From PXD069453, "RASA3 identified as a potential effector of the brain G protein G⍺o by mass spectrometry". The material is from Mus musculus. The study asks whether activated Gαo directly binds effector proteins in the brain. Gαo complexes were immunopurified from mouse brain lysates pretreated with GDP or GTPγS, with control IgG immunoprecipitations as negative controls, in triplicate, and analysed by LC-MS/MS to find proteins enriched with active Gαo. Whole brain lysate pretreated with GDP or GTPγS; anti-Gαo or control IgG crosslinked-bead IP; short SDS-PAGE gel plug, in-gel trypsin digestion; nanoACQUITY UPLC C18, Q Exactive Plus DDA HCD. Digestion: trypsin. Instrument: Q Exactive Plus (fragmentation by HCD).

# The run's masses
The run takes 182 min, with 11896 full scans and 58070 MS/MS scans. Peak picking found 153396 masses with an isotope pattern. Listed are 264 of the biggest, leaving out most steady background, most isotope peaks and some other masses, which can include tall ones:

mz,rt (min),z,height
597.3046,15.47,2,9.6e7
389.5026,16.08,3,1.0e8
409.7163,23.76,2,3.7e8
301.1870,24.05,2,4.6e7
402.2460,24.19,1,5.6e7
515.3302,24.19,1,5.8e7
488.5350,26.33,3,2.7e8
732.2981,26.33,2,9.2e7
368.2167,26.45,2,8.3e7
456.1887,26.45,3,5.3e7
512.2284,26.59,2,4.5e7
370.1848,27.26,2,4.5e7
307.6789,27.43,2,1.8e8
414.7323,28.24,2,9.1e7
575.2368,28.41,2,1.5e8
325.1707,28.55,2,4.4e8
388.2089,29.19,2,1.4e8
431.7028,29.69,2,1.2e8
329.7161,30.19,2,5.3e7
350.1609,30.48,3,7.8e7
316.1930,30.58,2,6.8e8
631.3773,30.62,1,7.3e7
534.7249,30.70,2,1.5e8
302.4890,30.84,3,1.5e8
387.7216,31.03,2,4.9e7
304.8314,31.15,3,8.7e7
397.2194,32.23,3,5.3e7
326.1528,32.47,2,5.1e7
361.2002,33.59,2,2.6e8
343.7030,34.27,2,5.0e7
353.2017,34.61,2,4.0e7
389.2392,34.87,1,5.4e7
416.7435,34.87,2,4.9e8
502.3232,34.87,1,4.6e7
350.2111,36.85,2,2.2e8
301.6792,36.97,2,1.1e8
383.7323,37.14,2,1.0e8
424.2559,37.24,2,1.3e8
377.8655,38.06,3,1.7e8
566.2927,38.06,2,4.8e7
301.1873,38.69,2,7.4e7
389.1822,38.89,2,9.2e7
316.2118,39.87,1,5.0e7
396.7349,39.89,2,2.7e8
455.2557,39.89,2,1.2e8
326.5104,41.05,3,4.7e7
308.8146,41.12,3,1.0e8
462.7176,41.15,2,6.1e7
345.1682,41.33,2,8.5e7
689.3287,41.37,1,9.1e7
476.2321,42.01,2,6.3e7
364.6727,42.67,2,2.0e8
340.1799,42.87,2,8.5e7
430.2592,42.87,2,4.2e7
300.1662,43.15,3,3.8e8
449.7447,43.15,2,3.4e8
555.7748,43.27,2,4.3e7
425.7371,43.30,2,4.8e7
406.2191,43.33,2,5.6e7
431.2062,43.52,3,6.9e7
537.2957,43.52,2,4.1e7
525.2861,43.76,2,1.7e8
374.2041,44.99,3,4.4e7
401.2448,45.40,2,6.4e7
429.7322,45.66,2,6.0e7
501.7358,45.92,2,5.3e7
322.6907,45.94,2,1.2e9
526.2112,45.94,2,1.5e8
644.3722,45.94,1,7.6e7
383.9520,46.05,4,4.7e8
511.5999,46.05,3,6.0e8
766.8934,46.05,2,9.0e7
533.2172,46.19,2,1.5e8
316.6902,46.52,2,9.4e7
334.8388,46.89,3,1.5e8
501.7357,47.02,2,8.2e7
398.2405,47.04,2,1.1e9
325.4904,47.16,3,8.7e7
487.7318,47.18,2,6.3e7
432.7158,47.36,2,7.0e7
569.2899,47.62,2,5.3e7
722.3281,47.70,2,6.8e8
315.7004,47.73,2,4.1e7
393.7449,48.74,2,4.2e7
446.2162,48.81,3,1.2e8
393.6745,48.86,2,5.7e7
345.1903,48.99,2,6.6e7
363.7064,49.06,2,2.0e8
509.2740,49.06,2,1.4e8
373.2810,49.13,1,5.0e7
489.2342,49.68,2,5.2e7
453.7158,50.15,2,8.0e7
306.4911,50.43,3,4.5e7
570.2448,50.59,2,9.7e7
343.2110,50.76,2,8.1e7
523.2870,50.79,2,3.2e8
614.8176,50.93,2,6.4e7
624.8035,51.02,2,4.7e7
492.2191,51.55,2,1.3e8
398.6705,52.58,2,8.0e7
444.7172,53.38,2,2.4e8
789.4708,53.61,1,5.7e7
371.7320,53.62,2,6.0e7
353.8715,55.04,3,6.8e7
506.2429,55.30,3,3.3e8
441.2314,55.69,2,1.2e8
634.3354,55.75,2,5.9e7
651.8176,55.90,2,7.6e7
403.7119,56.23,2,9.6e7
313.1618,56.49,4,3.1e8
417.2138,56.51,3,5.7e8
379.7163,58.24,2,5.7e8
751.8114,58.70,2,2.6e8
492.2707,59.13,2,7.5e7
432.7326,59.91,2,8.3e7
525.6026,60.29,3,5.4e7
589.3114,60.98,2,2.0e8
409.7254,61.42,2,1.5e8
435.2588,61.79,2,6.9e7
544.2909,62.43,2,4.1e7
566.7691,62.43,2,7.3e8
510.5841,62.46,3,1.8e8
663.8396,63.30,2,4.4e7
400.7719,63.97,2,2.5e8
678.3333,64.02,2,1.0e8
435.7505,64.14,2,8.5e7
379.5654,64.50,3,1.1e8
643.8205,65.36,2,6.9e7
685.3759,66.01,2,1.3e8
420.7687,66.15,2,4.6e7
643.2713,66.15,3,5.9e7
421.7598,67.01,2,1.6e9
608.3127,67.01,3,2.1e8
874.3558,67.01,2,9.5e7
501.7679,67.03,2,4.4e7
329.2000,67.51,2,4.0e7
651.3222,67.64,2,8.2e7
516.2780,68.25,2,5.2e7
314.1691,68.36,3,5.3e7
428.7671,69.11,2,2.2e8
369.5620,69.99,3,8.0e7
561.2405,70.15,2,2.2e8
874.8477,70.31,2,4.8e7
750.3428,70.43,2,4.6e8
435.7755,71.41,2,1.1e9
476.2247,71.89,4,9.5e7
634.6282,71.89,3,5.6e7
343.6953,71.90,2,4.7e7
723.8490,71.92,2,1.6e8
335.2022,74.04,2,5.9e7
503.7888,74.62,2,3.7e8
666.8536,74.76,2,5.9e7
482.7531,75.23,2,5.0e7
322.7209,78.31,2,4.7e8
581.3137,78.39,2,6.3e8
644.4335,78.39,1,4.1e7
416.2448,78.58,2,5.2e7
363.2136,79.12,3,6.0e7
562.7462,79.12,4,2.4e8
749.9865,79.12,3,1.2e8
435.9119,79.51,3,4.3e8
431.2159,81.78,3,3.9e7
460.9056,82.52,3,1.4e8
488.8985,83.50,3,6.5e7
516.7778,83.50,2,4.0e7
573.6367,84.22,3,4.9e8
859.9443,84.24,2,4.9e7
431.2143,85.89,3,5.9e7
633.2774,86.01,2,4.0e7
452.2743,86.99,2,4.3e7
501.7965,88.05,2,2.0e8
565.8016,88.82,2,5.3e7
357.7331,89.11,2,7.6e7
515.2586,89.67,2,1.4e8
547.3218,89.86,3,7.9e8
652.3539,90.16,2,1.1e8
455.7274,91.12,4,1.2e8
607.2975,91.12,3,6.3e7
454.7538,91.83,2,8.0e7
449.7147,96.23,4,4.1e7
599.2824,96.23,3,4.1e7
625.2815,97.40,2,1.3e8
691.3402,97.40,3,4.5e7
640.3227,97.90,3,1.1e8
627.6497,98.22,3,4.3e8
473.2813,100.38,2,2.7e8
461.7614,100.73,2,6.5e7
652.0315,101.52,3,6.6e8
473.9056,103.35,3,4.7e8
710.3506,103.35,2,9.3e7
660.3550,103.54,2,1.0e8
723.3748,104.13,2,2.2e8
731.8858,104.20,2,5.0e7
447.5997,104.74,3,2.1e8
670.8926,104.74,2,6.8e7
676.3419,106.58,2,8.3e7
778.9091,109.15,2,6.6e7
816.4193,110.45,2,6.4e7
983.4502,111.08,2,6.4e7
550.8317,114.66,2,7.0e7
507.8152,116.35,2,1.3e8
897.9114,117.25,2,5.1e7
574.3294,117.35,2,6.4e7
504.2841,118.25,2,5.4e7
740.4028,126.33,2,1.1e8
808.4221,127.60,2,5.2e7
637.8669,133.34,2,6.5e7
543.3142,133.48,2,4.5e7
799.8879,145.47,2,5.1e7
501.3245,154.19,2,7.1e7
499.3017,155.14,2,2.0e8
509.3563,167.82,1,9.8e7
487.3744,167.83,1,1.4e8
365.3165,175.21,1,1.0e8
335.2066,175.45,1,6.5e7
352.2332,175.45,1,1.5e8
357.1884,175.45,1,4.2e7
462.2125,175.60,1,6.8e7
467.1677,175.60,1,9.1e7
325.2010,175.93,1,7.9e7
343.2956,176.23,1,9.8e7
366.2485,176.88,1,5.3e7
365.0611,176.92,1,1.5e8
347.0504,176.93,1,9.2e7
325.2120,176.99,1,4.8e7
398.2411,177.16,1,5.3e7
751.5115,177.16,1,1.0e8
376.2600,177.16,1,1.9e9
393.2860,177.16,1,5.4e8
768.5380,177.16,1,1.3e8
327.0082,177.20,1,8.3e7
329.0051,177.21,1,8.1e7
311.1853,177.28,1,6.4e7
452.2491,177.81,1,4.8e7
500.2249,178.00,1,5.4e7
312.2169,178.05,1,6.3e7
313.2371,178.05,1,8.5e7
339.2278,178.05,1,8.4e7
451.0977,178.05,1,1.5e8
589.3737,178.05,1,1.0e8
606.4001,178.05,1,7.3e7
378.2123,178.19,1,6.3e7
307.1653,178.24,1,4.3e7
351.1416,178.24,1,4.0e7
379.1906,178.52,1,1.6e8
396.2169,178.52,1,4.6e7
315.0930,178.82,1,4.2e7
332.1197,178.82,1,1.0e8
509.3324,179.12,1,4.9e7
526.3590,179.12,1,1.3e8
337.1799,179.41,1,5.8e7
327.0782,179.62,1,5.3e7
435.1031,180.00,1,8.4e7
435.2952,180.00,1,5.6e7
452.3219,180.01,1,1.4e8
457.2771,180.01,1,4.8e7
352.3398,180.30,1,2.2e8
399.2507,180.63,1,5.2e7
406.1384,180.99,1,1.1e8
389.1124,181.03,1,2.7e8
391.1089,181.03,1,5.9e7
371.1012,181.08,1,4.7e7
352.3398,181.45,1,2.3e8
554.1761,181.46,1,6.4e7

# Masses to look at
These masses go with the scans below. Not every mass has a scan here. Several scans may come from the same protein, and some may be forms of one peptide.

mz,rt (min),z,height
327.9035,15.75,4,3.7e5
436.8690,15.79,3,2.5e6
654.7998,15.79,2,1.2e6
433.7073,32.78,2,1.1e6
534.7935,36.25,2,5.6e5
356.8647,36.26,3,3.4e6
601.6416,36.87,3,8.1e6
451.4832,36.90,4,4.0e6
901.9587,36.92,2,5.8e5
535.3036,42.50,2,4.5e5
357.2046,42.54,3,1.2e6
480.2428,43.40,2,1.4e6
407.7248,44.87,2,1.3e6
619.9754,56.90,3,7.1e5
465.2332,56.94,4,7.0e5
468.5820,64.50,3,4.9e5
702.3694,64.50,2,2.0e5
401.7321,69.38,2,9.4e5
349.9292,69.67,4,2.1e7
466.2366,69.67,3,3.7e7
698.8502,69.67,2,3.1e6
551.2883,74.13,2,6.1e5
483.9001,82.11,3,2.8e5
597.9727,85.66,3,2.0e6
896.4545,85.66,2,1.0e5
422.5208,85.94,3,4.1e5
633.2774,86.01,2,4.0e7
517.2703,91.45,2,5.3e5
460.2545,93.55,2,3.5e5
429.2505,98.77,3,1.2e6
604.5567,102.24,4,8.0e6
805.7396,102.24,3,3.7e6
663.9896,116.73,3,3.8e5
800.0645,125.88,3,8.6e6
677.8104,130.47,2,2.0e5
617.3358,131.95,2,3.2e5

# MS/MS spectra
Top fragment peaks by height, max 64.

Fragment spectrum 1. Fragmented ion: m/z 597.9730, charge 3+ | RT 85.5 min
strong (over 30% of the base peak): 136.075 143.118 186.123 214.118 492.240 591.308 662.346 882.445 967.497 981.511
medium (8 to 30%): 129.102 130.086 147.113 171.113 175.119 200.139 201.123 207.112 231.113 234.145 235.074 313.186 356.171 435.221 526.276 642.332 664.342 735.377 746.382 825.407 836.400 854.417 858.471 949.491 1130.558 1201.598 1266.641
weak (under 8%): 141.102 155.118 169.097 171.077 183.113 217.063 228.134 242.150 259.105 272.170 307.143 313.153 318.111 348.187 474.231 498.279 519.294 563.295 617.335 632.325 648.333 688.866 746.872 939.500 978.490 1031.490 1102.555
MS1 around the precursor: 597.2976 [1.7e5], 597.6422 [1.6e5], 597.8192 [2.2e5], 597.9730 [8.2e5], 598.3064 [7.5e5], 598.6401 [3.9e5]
Marked peaks: y1-H2O+ (129.10); y1-NH3+ (130.09); immonium Y (136.08); a2+ (143.12); y1+ (147.11); b2+ (171.11); int SL-H2O (183.11); int SL (201.12); int AVG (228.13); y2+ (234.15); b3+ (242.15); int GSN (259.11); y3+ (348.19); int AFH (356.17); y4+ (435.22); y5-H2O+ (474.23); y5+ (492.24); a5+ (498.28); b5+ (526.28); y6+ (591.31); y7+ (662.35); y8+ (825.41); b9-H2O+ (836.40); b9+ (854.42); a10+ (939.50); b10-H2O+ (949.49); b10+ (967.50); b11+ (1130.56); b12+ (1201.60); y13+ (1266.64)
Top hit: AVAFHPSGSLYAVGSNSK [99%]

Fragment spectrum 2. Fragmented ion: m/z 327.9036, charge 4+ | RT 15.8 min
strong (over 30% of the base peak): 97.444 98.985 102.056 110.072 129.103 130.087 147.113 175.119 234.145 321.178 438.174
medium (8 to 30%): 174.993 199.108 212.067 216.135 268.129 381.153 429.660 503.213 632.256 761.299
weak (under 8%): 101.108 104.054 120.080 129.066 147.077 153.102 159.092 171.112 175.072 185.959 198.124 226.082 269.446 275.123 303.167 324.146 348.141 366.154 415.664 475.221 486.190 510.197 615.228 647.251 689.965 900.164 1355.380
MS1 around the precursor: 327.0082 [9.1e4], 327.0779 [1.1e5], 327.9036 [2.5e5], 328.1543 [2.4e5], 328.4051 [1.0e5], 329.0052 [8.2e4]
Marked peaks: immonium K (101.11); immonium E (102.06); immonium H (110.07); y1-H2O+ (129.10); y1-NH3+ (130.09); int SS-CO (147.08); y1+ (147.11); int SS (175.07); b2-NH3+ (212.07); y2-H2O+ (216.14); y2+ (234.15); y3-H2O+ (303.17); y3+ (321.18); b3-H2O+ (348.14); b3+ (366.15); b6++ (381.15); b7-NH3++ (429.66); b7++ (438.17); a4+ (475.22); b4-NH3+ (486.19); b4+ (503.21); int HEEN (510.20); b5-NH3+ (615.23); b5+ (632.26); b6+ (761.30)
Top hit: NNHHEENISSK [99%]

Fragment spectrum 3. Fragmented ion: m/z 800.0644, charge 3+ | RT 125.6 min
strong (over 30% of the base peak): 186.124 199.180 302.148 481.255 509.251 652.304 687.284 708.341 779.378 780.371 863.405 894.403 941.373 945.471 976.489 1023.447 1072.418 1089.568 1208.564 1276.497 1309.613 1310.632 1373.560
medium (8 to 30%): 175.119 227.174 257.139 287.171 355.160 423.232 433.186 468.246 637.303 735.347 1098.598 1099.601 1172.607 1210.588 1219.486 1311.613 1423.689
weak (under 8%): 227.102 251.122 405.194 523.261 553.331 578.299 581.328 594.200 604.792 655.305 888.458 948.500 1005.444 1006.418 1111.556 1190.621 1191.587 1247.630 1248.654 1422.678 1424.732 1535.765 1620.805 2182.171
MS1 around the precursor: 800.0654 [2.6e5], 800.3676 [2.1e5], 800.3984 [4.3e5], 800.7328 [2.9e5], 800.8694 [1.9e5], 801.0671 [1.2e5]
Marked peaks: y1+ (175.12); int GK (186.12); int LI-CO (199.18); int PE (227.10); int LI (227.17); int TGK (287.17); b3-NH3+ (355.16); int PEQL (468.25); a4+ (481.26); b4+ (509.25); y4+ (523.26); int PEQLI (581.33); y11++ (604.79); y5+ (637.30); y12++ (655.31); y6+ (708.34); b6+ (735.35); y7+ (779.38); b7+ (863.41); y8+ (894.40); y17++ (945.47); b8+ (976.49); y9-H2O+ (1005.44); y9-NH3+ (1006.42); y9+ (1023.45); b9+ (1089.57); b10-H2O+ (1172.61); b10+ (1190.62); y11+ (1208.56); b11+ (1247.63); y12+ (1309.61); y13+ (1422.68); y13+ iso1 (1423.69); y14+ (1535.77)
Top hit: (-17.03)-QLFHPEQLITGKEDAANNYAR [99%]

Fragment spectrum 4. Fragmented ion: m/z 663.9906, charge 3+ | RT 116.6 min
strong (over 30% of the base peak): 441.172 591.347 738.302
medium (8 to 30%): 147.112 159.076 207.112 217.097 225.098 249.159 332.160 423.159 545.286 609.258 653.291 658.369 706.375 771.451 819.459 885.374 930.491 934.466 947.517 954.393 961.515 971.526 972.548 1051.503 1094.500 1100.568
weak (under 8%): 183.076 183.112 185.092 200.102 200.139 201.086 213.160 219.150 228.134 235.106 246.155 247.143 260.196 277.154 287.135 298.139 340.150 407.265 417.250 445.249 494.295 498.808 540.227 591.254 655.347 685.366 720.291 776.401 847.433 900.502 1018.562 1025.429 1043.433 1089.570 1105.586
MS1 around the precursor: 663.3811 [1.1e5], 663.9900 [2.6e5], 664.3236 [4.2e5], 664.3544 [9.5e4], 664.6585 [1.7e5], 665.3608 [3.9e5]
Marked peaks: y1+ (147.11); int SA (159.08); int AE-H2O (183.08); int PS (185.09); int AQ (200.10); int AE (201.09); int FS-CO (207.11); int FS-H2O (217.10); b2+ (225.10); int FS (235.11); y2+ (260.20); int SAQ (287.14); int EPA (298.14); int PSF (332.16); y3+ (407.27); b4-H2O+ (423.16); b4+ (441.17); y4+ (494.30); b6-H2O+ (591.25); y5+ (591.35); b6+ (609.26); y6+ (706.38); b7-H2O+ (720.29); b7+ (738.30); y7+ (819.46); b8+ (885.37); y8-NH3+ (930.49); y8+ (947.52); b9-H2O+ (954.39); y9+ (1018.56); b10-H2O+ (1025.43); b10+ (1043.43); y10+ (1105.59)
Top hit: SHSEPAEFSAQLDPSFIK [99%]

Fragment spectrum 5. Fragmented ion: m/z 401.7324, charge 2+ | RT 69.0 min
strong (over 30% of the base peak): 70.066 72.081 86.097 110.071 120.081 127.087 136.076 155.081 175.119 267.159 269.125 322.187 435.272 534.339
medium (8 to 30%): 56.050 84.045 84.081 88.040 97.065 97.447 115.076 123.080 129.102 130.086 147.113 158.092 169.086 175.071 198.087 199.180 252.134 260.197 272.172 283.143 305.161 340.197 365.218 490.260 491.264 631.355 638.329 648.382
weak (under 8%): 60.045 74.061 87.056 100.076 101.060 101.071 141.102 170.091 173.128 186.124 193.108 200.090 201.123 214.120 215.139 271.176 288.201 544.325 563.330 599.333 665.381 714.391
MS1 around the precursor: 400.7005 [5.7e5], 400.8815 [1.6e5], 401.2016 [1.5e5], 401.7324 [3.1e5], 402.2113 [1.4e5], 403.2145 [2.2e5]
Marked peaks: immonium P (70.07); immonium Q-NH3 (84.05); immonium L/I (86.10); immonium Q (101.07); immonium F (120.08); y1-NH3+ (158.09); y1+ (175.12); y2-NH3+ (305.16); y2+ (322.19); y3+ (435.27); y4+ (563.33); y6-NH3+ (714.39)
Top hit: AAPQLFR [90%]

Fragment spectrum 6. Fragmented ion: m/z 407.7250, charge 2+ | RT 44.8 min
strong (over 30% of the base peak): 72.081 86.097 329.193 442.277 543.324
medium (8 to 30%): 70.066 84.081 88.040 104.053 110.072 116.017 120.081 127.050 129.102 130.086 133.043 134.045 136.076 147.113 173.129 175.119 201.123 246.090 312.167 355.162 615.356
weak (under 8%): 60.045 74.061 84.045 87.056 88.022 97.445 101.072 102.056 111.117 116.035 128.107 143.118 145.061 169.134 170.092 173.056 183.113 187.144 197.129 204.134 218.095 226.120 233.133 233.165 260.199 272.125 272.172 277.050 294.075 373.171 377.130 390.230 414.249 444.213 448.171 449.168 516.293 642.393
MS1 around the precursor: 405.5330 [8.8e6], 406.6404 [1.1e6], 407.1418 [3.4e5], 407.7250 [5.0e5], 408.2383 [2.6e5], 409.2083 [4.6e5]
Marked peaks: immonium P (70.07); immonium V (72.08); immonium T (74.06); immonium L/I (86.10); immonium D (88.04); a2+ (145.06); b2+ (173.06); int VT-CO (173.13); y1+ (175.12); int VT-H2O (183.11); int VT (201.12); b3+ (272.13); y2+ (272.17); y3-NH3+ (312.17); y3+ (329.19); b4-H2O+ (355.16); b4+ (373.17); y4+ (442.28); y5+ (543.32); y6+ (642.39)
Top hit: GDVTIGPR [99%]

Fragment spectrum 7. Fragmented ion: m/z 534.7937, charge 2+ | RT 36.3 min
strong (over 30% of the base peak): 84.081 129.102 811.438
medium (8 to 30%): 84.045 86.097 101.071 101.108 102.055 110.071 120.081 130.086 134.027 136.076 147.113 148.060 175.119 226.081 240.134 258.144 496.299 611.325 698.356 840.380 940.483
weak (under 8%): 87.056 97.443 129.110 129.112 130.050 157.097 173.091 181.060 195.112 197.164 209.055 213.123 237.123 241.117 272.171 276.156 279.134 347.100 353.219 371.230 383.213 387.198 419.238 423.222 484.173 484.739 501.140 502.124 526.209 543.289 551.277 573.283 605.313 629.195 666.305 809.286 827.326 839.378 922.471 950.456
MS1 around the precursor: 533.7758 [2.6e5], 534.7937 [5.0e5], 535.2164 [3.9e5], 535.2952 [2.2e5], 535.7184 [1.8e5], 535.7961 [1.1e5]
Marked peaks: immonium E-H2O (84.05); immonium K-NH3 (84.08); immonium L/I (86.10); a1+ (101.11); immonium E (102.06); immonium H (110.07); immonium R (129.11); y1+ (175.12); b2-H2O+ (240.13); b2-NH3+ (241.12); b2+ (258.14); b3-H2O+ (353.22); b3+ (371.23); y3+ (383.21); y4+ (496.30); b5+ (573.28); y5+ (611.33); y6+ (698.36); y7+ (811.44); y8-H2O+ (922.47); y8+ (940.48)
Top hit: KELSDIAHR [99%]

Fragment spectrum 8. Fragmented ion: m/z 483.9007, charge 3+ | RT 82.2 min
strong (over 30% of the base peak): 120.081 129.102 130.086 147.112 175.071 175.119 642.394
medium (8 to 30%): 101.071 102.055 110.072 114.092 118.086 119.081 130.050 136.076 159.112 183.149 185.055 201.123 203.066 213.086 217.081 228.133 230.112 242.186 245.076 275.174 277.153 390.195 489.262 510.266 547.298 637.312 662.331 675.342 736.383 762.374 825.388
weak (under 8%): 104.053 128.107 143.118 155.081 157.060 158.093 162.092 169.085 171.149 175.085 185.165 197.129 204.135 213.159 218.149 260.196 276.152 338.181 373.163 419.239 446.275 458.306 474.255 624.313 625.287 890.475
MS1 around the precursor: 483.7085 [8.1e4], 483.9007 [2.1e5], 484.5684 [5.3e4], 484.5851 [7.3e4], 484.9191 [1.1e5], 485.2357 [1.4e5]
Marked peaks: immonium E (102.06); y1-H2O+ (129.10); y1-NH3+ (130.09); y1+ (147.11); a2+ (175.07); b2-H2O+ (185.06); b2+ (203.07); y2+ (276.15); y5++ (338.18); y3-NH3+ (373.16); y3+ (390.20); y4+ (489.26); y10++ (624.31); y5+ (675.34); y6+ (762.37); y7+ (890.48)
Top hit: DSDELKSWVNEK [99%]

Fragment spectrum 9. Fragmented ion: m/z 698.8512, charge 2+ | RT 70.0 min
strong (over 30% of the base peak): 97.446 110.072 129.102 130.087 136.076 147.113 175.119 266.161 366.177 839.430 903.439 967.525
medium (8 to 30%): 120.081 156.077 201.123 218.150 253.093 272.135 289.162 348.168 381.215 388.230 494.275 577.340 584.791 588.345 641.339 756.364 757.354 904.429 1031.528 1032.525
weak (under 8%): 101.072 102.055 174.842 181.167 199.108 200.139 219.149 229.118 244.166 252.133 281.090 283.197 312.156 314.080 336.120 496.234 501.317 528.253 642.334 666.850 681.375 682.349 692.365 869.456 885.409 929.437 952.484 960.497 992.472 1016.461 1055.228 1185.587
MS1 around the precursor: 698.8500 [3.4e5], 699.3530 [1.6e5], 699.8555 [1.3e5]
Marked peaks: immonium H (110.07); immonium F (120.08); y1-H2O+ (129.10); y1-NH3+ (130.09); immonium Y (136.08); y1+ (147.11); y2-H2O+ (200.14); a2+ (201.12); y2+ (218.15); b2+ (229.12); int DH (253.09); int HK (266.16); b3-H2O+ (348.17); b3+ (366.18); y3+ (381.22); b4+ (494.28); y4+ (528.25); y5-CH4SO+ (577.34); y9++ (584.79); b5+ (641.34); precursor-CH4SO++ (666.85); y6-CH4SO+ (692.37); b6+ (756.36); y7-CH4SO+ (839.43); b7+ (869.46); y7-H2O+ (885.41); y7+ (903.44); b8-CH4SO+ (952.48); y8-CH4SO+ (967.53); y8+ (1031.53)
Top hit: LDHKFDLM(+15.99)YAK [99%]

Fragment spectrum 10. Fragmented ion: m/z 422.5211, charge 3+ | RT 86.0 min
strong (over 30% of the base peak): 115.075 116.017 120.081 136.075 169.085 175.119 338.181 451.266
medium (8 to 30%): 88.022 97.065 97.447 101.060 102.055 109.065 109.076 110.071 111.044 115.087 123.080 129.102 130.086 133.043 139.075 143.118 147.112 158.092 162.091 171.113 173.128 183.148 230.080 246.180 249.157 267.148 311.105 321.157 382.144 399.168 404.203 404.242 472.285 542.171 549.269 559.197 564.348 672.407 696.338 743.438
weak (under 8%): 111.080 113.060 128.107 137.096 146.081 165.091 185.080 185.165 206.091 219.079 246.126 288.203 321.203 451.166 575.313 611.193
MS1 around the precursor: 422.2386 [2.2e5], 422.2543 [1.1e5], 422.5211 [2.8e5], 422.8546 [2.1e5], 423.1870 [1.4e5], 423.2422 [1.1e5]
Marked peaks: immonium C(cam) (133.04); immonium Y (136.08); y1-NH3+ (158.09); y1+ (175.12); b2+ (311.11); y2-NH3+ (321.16); y2+ (338.18); b3+ (382.14); y3+ (451.27); b4+ (542.17); y4+ (564.35)
Top hit: YM(+15.99)AC(+57.02)C(+57.02)LLYR [99%]

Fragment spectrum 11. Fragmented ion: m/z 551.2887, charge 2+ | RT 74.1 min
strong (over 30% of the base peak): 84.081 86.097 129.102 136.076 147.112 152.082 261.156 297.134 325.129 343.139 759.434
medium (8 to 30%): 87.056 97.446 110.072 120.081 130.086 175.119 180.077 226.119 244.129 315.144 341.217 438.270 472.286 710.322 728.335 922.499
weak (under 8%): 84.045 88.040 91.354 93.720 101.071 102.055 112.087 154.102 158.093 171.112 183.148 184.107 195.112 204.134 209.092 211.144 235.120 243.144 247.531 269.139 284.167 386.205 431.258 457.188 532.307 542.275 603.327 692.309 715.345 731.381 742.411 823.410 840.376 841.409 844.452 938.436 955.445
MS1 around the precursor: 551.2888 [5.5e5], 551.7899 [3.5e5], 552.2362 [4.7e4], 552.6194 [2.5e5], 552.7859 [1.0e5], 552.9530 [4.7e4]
Marked peaks: immonium K-NH3 (84.08); immonium L/I (86.10); immonium N (87.06); immonium H (110.07); y1-H2O+ (129.10); y1-NH3+ (130.09); immonium Y (136.08); y1+ (147.11); a1+ (152.08); int GL (171.11); b1+ (180.08); y2-H2O+ (243.14); y2-NH3+ (244.13); y2+ (261.16); a2+ (315.14); b2-H2O+ (325.13); b2+ (343.14); int TGLN (386.21); y4+ (431.26); b4+ (457.19); y5+ (532.31); precursor-H2O++ (542.28); b7-H2O+ (710.32); b7+ (728.34); y8-NH3+ (742.41); y8+ (759.43); b8-H2O+ (823.41); b8+ (841.41); y9+ (922.50); b9-NH3+ (938.44)
Top hit: (+42.01)-HYGGLTGLNK [85%] or none of these [15%]

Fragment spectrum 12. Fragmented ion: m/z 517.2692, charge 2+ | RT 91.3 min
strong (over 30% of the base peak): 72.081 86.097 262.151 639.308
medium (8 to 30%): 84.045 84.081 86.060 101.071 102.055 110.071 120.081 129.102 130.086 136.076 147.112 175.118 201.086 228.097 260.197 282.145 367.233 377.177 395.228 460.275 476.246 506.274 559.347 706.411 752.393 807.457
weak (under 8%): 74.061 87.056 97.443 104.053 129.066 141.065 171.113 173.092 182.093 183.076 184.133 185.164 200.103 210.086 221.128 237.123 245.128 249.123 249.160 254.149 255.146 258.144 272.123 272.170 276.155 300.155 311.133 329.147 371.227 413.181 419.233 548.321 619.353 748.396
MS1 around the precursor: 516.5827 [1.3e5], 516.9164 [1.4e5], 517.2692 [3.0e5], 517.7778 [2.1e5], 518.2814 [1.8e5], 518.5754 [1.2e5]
Marked peaks: immonium V (72.08); a1+ (84.05); immonium L/I (86.10); immonium Q (101.07); immonium Y (136.08); int AV (171.11); y1+ (175.12); b2+ (183.08); a3+ (254.15); y2+ (262.15); b3+ (282.15); a4+ (367.23); y3+ (377.18); b4+ (395.23); y4+ (476.25); y5+ (639.31); y6+ (752.39)
Top hit: (-17.03)-QAVLYVDSR [99%]

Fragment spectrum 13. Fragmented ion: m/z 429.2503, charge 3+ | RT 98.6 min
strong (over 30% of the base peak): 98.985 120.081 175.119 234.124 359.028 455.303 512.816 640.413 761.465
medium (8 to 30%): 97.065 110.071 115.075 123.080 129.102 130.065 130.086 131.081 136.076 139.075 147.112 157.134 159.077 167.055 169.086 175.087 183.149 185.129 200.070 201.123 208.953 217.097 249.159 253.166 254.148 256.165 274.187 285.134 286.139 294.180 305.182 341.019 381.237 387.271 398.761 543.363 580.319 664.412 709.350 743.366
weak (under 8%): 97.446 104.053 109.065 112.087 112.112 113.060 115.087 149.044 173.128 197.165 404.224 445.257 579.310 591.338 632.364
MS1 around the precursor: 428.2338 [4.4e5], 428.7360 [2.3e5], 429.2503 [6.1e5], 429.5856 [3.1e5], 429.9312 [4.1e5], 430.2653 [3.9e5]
Marked peaks: immonium R-NH3 (112.09); immonium F (120.08); y1+ (175.12); a2+ (234.12); int PGV (254.15); y2+ (274.19); y3+ (387.27); y7++ (398.76); y8++ (455.30); y9++ (512.82); y5+ (543.36); y6+ (640.41)
Top hit: NFDLRPGVIVR [99%]

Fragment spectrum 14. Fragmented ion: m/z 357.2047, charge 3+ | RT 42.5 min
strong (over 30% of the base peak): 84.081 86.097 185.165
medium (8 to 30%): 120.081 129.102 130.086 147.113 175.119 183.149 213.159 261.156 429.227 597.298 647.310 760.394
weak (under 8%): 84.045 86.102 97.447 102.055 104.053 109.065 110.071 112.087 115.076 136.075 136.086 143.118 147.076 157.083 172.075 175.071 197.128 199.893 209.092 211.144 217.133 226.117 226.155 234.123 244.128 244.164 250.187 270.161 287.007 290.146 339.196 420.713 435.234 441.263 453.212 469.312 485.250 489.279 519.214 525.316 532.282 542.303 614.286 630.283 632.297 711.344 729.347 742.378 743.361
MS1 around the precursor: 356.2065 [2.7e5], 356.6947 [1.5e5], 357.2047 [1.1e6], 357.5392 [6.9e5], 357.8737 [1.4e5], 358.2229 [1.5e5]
Marked peaks: immonium K-NH3 (84.08); immonium L/I (86.10); immonium R-NH3 (112.09); y1-H2O+ (129.10); y1-NH3+ (130.09); y1+ (147.11); int IP-CO (183.15); a2+ (185.17); int IP (211.14); b2+ (213.16); y2-NH3+ (244.13); y2+ (261.16); y7-NH3++ (420.71); y7++ (429.23); y4+ (532.28); int PLDRD (597.30); y5-NH3+ (630.28); y5+ (647.31); int PLDRDN (711.34); y6-H2O+ (742.38); y6-NH3+ (743.36); y6+ (760.39)
Top hit: VIPLDRDNK [99%]

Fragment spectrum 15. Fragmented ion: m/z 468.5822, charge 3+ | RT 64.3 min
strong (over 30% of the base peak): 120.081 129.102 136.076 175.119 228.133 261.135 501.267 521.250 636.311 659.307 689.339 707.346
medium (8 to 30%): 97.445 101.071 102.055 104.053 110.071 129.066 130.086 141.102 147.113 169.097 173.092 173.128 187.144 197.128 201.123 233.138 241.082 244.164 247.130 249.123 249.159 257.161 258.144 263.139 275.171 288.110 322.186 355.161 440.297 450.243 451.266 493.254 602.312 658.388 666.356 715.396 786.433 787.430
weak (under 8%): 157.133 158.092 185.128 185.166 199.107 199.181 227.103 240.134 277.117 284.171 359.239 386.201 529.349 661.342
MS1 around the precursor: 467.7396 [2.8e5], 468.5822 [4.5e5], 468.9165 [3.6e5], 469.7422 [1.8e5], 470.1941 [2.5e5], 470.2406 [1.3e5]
Marked peaks: immonium Q (101.07); immonium E (102.06); immonium H (110.07); y1-H2O+ (129.10); y1-NH3+ (130.09); immonium Y (136.08); y1+ (147.11); a2+ (233.14); y2-H2O+ (257.16); y2-NH3+ (258.14); b2+ (261.14); y2+ (275.17); int PEQ (355.16); y3-H2O+ (386.20); a4+ (493.25); y4+ (501.27); b4+ (521.25); y5+ (602.31); a6+ (661.34); b6+ (689.34); y6+ (715.40); y7+ (786.43)
Top hit: (+26.02)-PHPYPALTPEQK [90%]

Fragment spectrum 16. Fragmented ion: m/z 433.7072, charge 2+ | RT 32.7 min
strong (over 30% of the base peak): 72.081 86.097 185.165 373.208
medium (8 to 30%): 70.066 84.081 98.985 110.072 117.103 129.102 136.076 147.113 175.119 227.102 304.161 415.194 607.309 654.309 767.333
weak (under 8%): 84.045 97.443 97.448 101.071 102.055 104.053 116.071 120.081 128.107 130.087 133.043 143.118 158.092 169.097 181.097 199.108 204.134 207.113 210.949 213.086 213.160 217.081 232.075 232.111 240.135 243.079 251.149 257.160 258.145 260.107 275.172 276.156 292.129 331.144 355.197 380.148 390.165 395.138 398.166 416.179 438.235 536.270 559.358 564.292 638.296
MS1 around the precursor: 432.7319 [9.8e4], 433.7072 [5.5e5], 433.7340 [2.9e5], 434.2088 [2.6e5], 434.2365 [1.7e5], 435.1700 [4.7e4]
Marked peaks: immonium P (70.07); immonium V (72.08); immonium E-H2O (84.05); immonium K-NH3 (84.08); immonium E (102.06); y1-H2O+ (129.10); y1-NH3+ (130.09); immonium C(cam) (133.04); immonium Y (136.08); y1+ (147.11); int PE-CO (199.11); int PE (227.10); int C(+57.02)A (232.08); a2+ (232.11); y2-H2O+ (258.15); b2+ (260.11); y2+ (276.16); y5++ (304.16); b3+ (331.14); y3-H2O+ (355.20); y3+ (373.21); int YPE (390.17); int C(+57.02)AY (395.14); y4+ (536.27); y5+ (607.31); y6+ (767.33)
Top hit: VC(+57.02)AYPEK [99%]

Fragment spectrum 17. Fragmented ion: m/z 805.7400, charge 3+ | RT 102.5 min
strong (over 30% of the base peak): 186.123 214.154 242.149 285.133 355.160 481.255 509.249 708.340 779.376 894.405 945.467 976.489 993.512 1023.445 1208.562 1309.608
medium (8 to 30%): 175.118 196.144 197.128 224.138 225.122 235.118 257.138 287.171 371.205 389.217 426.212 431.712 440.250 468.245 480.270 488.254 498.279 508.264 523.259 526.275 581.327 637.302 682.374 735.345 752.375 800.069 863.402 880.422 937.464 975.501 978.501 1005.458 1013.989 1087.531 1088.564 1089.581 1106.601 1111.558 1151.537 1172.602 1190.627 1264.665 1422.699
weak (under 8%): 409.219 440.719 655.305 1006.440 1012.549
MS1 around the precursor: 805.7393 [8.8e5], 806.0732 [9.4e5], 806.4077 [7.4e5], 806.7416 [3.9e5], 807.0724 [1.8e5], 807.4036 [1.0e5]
Compared with scan 3, this peptide measures about 17.03 Da heavier. Shared peaks include that scan's y7+, y8+, y9+, y11+, y12+, y12++, y13+ and y17++. Moved by the same mass: scan 3's b4+ to 526.28, b6+ to 752.38, b7+ to 880.42, b8+ to 993.51, b9+ to 1106.60.
Marked peaks: y1+ (175.12); int GK (186.12); a2+ (214.15); b2-H2O+ (224.14); b2-NH3+ (225.12); int HP (235.12); b2+ (242.15); int FH-CO (257.14); int FH (285.13); int TGK (287.17); int PEQ (355.16); b3-H2O+ (371.21); b3+ (389.22); y3+ (409.22); b7-H2O++ (431.71); b7++ (440.72); int PEQL (468.25); b8-H2O++ (488.25); a4+ (498.28); b4-H2O+ (508.26); b4-NH3+ (509.25); y4+ (523.26); b4+ (526.28); int PEQLI (581.33); y5+ (637.30); y12++ (655.31); int PEQLIT (682.37); y6+ (708.34); b6-NH3+ (735.35); b6+ (752.38); y7+ (779.38); precursor-NH3+++ (800.07); b7-NH3+ (863.40); b7+ (880.42); y8+ (894.41); y17++ (945.47); b8-H2O+ (975.50); b8-NH3+ (976.49); b8+ (993.51); y18++ (1013.99); y9+ (1023.45); y19++ (1087.53); b9+ (1106.60); y10+ (1151.54); b10-NH3+ (1190.63); y11+ (1208.56); b11+ (1264.67); y12+ (1309.61); y13+ (1422.70)
Top hit: QLFHPEQLITGKEDAANNYAR [99%]

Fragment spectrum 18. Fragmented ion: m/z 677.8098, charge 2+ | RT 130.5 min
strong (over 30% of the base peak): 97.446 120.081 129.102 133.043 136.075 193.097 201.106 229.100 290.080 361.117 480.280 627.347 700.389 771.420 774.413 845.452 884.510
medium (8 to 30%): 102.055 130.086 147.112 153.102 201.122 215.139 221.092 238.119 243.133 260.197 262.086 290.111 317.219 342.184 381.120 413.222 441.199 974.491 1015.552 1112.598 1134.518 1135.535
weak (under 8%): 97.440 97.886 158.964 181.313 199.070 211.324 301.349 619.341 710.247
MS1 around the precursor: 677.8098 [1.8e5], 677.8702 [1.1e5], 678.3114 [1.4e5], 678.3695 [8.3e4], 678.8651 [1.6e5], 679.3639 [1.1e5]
Marked peaks: immonium E (102.06); immonium F (120.08); y1-H2O+ (129.10); y1-NH3+ (130.09); immonium C(cam) (133.04); immonium Y (136.08); y1+ (147.11); a2+ (193.10); b2+ (221.09); y2+ (260.20); int C(+57.02)E-CO (262.09); int C(+57.02)E (290.08); y3+ (317.22); int C(+57.02)EA (361.12); b3+ (381.12); y4+ (480.28); y5+ (627.35); b6-H2O+ (710.25); y6+ (774.41); y7+ (845.45); y8+ (974.49); y9+ (1134.52)
Top hit: GYC(+57.02)EAFFYGLK [99%]

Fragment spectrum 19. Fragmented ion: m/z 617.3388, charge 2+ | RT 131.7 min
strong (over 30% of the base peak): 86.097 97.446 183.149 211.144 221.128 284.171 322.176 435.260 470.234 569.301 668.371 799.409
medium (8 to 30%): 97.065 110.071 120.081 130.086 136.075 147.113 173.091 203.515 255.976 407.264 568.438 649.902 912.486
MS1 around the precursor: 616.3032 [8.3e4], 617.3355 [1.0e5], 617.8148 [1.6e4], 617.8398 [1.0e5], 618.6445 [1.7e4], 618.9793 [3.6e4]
Marked peaks: immonium L/I (86.10); immonium H (110.07); y1-NH3+ (130.09); y1+ (147.11); int LP-CO (183.15); int LP (211.14); y2+ (284.17); b3+ (322.18); a4+ (407.26); b4+ (435.26); y4+ (470.23); y5+ (569.30); y6+ (668.37); y7+ (799.41); y8+ (912.49)
Top hit: (-17.03)-QLPLMVVGEHK [99%]

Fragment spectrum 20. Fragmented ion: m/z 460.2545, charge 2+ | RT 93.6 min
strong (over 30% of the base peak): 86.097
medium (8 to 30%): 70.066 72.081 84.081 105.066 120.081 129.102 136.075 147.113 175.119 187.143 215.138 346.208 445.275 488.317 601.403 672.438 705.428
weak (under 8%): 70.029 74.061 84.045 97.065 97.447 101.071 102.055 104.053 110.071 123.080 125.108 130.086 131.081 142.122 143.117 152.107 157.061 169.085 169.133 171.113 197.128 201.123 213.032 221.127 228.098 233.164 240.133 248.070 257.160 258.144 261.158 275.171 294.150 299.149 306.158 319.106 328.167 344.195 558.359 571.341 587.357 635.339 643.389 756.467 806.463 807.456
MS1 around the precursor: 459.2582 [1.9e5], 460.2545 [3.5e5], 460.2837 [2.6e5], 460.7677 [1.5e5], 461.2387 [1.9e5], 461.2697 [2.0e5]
Marked peaks: immonium L/I (86.10); y1+ (175.12); b2+ (248.07); b3+ (319.11); y4+ (488.32); y5+ (601.40); y6+ (672.44)
Top hit: SC(+57.02)ALSLLR [95%]
Likely also present: LTFLVAQK/2 at m/z 460.28, with y1+ (147.11); b2+ (215.14); y2+ (275.17); y3+ (346.21); y4+ (445.28); y5+ (558.36); y6+ (705.43)

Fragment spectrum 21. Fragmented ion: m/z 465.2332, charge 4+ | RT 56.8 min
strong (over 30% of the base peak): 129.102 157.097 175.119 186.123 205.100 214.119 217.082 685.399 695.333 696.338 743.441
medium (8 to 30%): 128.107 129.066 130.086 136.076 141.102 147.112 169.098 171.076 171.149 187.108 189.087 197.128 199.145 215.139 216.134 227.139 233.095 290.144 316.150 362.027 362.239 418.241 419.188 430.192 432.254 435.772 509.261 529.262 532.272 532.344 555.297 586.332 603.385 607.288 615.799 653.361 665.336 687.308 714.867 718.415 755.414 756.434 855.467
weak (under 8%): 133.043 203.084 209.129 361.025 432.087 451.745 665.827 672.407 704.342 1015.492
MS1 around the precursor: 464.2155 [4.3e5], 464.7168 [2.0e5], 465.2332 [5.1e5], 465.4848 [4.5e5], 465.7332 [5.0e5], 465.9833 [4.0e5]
Marked peaks: y1-H2O+ (129.10); y1-NH3+ (130.09); immonium C(cam) (133.04); y1+ (147.11); a2+ (186.12); b2+ (214.12); int VTD (316.15); y3+ (362.24); b4+ (430.19); b5+ (529.26); y5+ (532.34); y6+ (603.39); y11-NH3++ (607.29); y11++ (615.80); y12++ (665.34); y13++ (714.87); y7+ (718.42); y8+ (855.47); y9+ (1015.49)
Top hit: NVTDVVNTC(+57.02)HDAGISKK [99%]

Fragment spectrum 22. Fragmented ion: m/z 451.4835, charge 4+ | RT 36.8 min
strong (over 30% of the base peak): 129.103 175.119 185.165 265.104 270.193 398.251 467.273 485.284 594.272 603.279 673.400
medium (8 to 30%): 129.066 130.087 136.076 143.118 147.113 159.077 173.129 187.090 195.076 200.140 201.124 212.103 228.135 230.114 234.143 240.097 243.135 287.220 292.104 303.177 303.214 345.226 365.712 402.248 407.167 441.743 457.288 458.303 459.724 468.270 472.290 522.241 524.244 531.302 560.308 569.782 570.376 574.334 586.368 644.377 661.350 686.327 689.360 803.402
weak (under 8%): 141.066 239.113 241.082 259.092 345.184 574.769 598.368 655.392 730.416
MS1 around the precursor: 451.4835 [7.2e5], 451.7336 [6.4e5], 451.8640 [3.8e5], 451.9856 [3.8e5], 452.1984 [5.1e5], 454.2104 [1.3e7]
Marked peaks: y1+ (175.12); b4-H2O++ (234.14); b2+ (270.19); b3+ (398.25); a4+ (457.29); y7++ (459.72); b4-H2O+ (467.27); b4+ (485.28); y8++ (524.24); a5+ (570.38); y9++ (574.77); y10-H2O++ (594.27); b5+ (598.37); y10++ (603.28); b6+ (655.39); y5-NH3+ (686.33)
Top hit: RLQSIGTENTEENRR [99%]

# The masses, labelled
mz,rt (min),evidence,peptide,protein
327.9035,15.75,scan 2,NNHHEENISSK,Sptan1
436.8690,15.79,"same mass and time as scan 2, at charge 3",NNHHEENISSK,Sptan1
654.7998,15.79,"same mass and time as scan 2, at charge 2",NNHHEENISSK,Sptan1
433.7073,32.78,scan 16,VC(+57.02)AYPEK,Wdr47
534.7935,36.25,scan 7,KELSDIAHR,Aldoa
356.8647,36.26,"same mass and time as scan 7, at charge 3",KELSDIAHR,Aldoa
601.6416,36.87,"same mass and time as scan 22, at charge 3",RLQSIGTENTEENRR,Aldoa
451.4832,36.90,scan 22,RLQSIGTENTEENRR,Aldoa
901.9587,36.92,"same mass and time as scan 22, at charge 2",RLQSIGTENTEENRR,Aldoa
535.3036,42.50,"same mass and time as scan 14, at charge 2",VIPLDRDNK,Ddb1
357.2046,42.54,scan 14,VIPLDRDNK,Ddb1
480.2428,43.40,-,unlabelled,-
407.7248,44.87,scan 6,GDVTIGPR,Dctn6
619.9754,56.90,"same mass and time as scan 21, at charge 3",NVTDVVNTC(+57.02)HDAGISKK,Rtcb
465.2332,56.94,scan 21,NVTDVVNTC(+57.02)HDAGISKK,Rtcb
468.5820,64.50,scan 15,(+26.02)-PHPYPALTPEQK,Aldoa
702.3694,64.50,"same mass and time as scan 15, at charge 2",(+26.02)-PHPYPALTPEQK,Aldoa
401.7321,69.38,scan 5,AAPQLFR,Mpst
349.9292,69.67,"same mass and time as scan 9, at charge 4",LDHKFDLM(+15.99)YAK,Tuba1a (or a close relative)
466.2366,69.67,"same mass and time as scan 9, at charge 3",LDHKFDLM(+15.99)YAK,Tuba1a (or a close relative)
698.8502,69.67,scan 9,LDHKFDLM(+15.99)YAK,Tuba1a (or a close relative)
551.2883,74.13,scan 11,(+42.01)-HYGGLTGLNK,Pgam1 (or a close relative)
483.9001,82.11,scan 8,DSDELKSWVNEK,Sptan1
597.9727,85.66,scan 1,AVAFHPSGSLYAVGSNSK,Wdr47
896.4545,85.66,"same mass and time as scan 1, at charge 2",AVAFHPSGSLYAVGSNSK,Wdr47
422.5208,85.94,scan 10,YM(+15.99)AC(+57.02)C(+57.02)LLYR,Tuba1a (or a close relative)
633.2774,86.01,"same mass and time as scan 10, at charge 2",YM(+15.99)AC(+57.02)C(+57.02)LLYR,Tuba1a (or a close relative)
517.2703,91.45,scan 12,(-17.03)-QAVLYVDSR,Crym
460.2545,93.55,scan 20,SC(+57.02)ALSLLR,Sh2d5
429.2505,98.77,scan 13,NFDLRPGVIVR,Mat2a (or a close relative)
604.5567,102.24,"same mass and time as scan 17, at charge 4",QLFHPEQLITGKEDAANNYAR,Tuba1a (or a close relative)
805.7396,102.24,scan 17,QLFHPEQLITGKEDAANNYAR,Tuba1a (or a close relative)
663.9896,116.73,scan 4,SHSEPAEFSAQLDPSFIK,Mpst
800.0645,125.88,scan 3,(-17.03)-QLFHPEQLITGKEDAANNYAR,Tuba1a (or a close relative)
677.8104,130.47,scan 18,GYC(+57.02)EAFFYGLK,Amz2
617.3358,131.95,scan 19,(-17.03)-QLPLMVVGEHK,Wdr47

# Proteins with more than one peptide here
- Scans 1, 16 and 19: 3 peptides of WD repeat-containing protein 47 (Wdr47, Q8CGF6). These scans cover residues 612-629, 633-639 and 879-889 of its 920 residues.
- Scans 2 and 8: 2 peptides of Spectrin alpha chain, non-erythrocytic 1 (Sptan1, P16546). These scans cover residues 581-592 and 1940-1950 of its 2472 residues.
- Scans 3, 9, 10 and 17: 3 peptides of Tubulin alpha-1A chain (Tuba1a, P68369). These scans cover residues 85-105, 312-320 and 391-401 of its 451 residues. Each could also come from a close relative.
- Scans 4 and 5: 2 peptides of 3-mercaptopyruvate sulfurtransferase (Mpst, Q99J99). These scans cover residues 2-8 and 147-164 of its 297 residues.
- Scans 7, 15 and 22: 3 peptides of Fructose-bisphosphate aldolase A (Aldoa, P05064). These scans cover residues 2-22 and 43-57 of its 364 residues.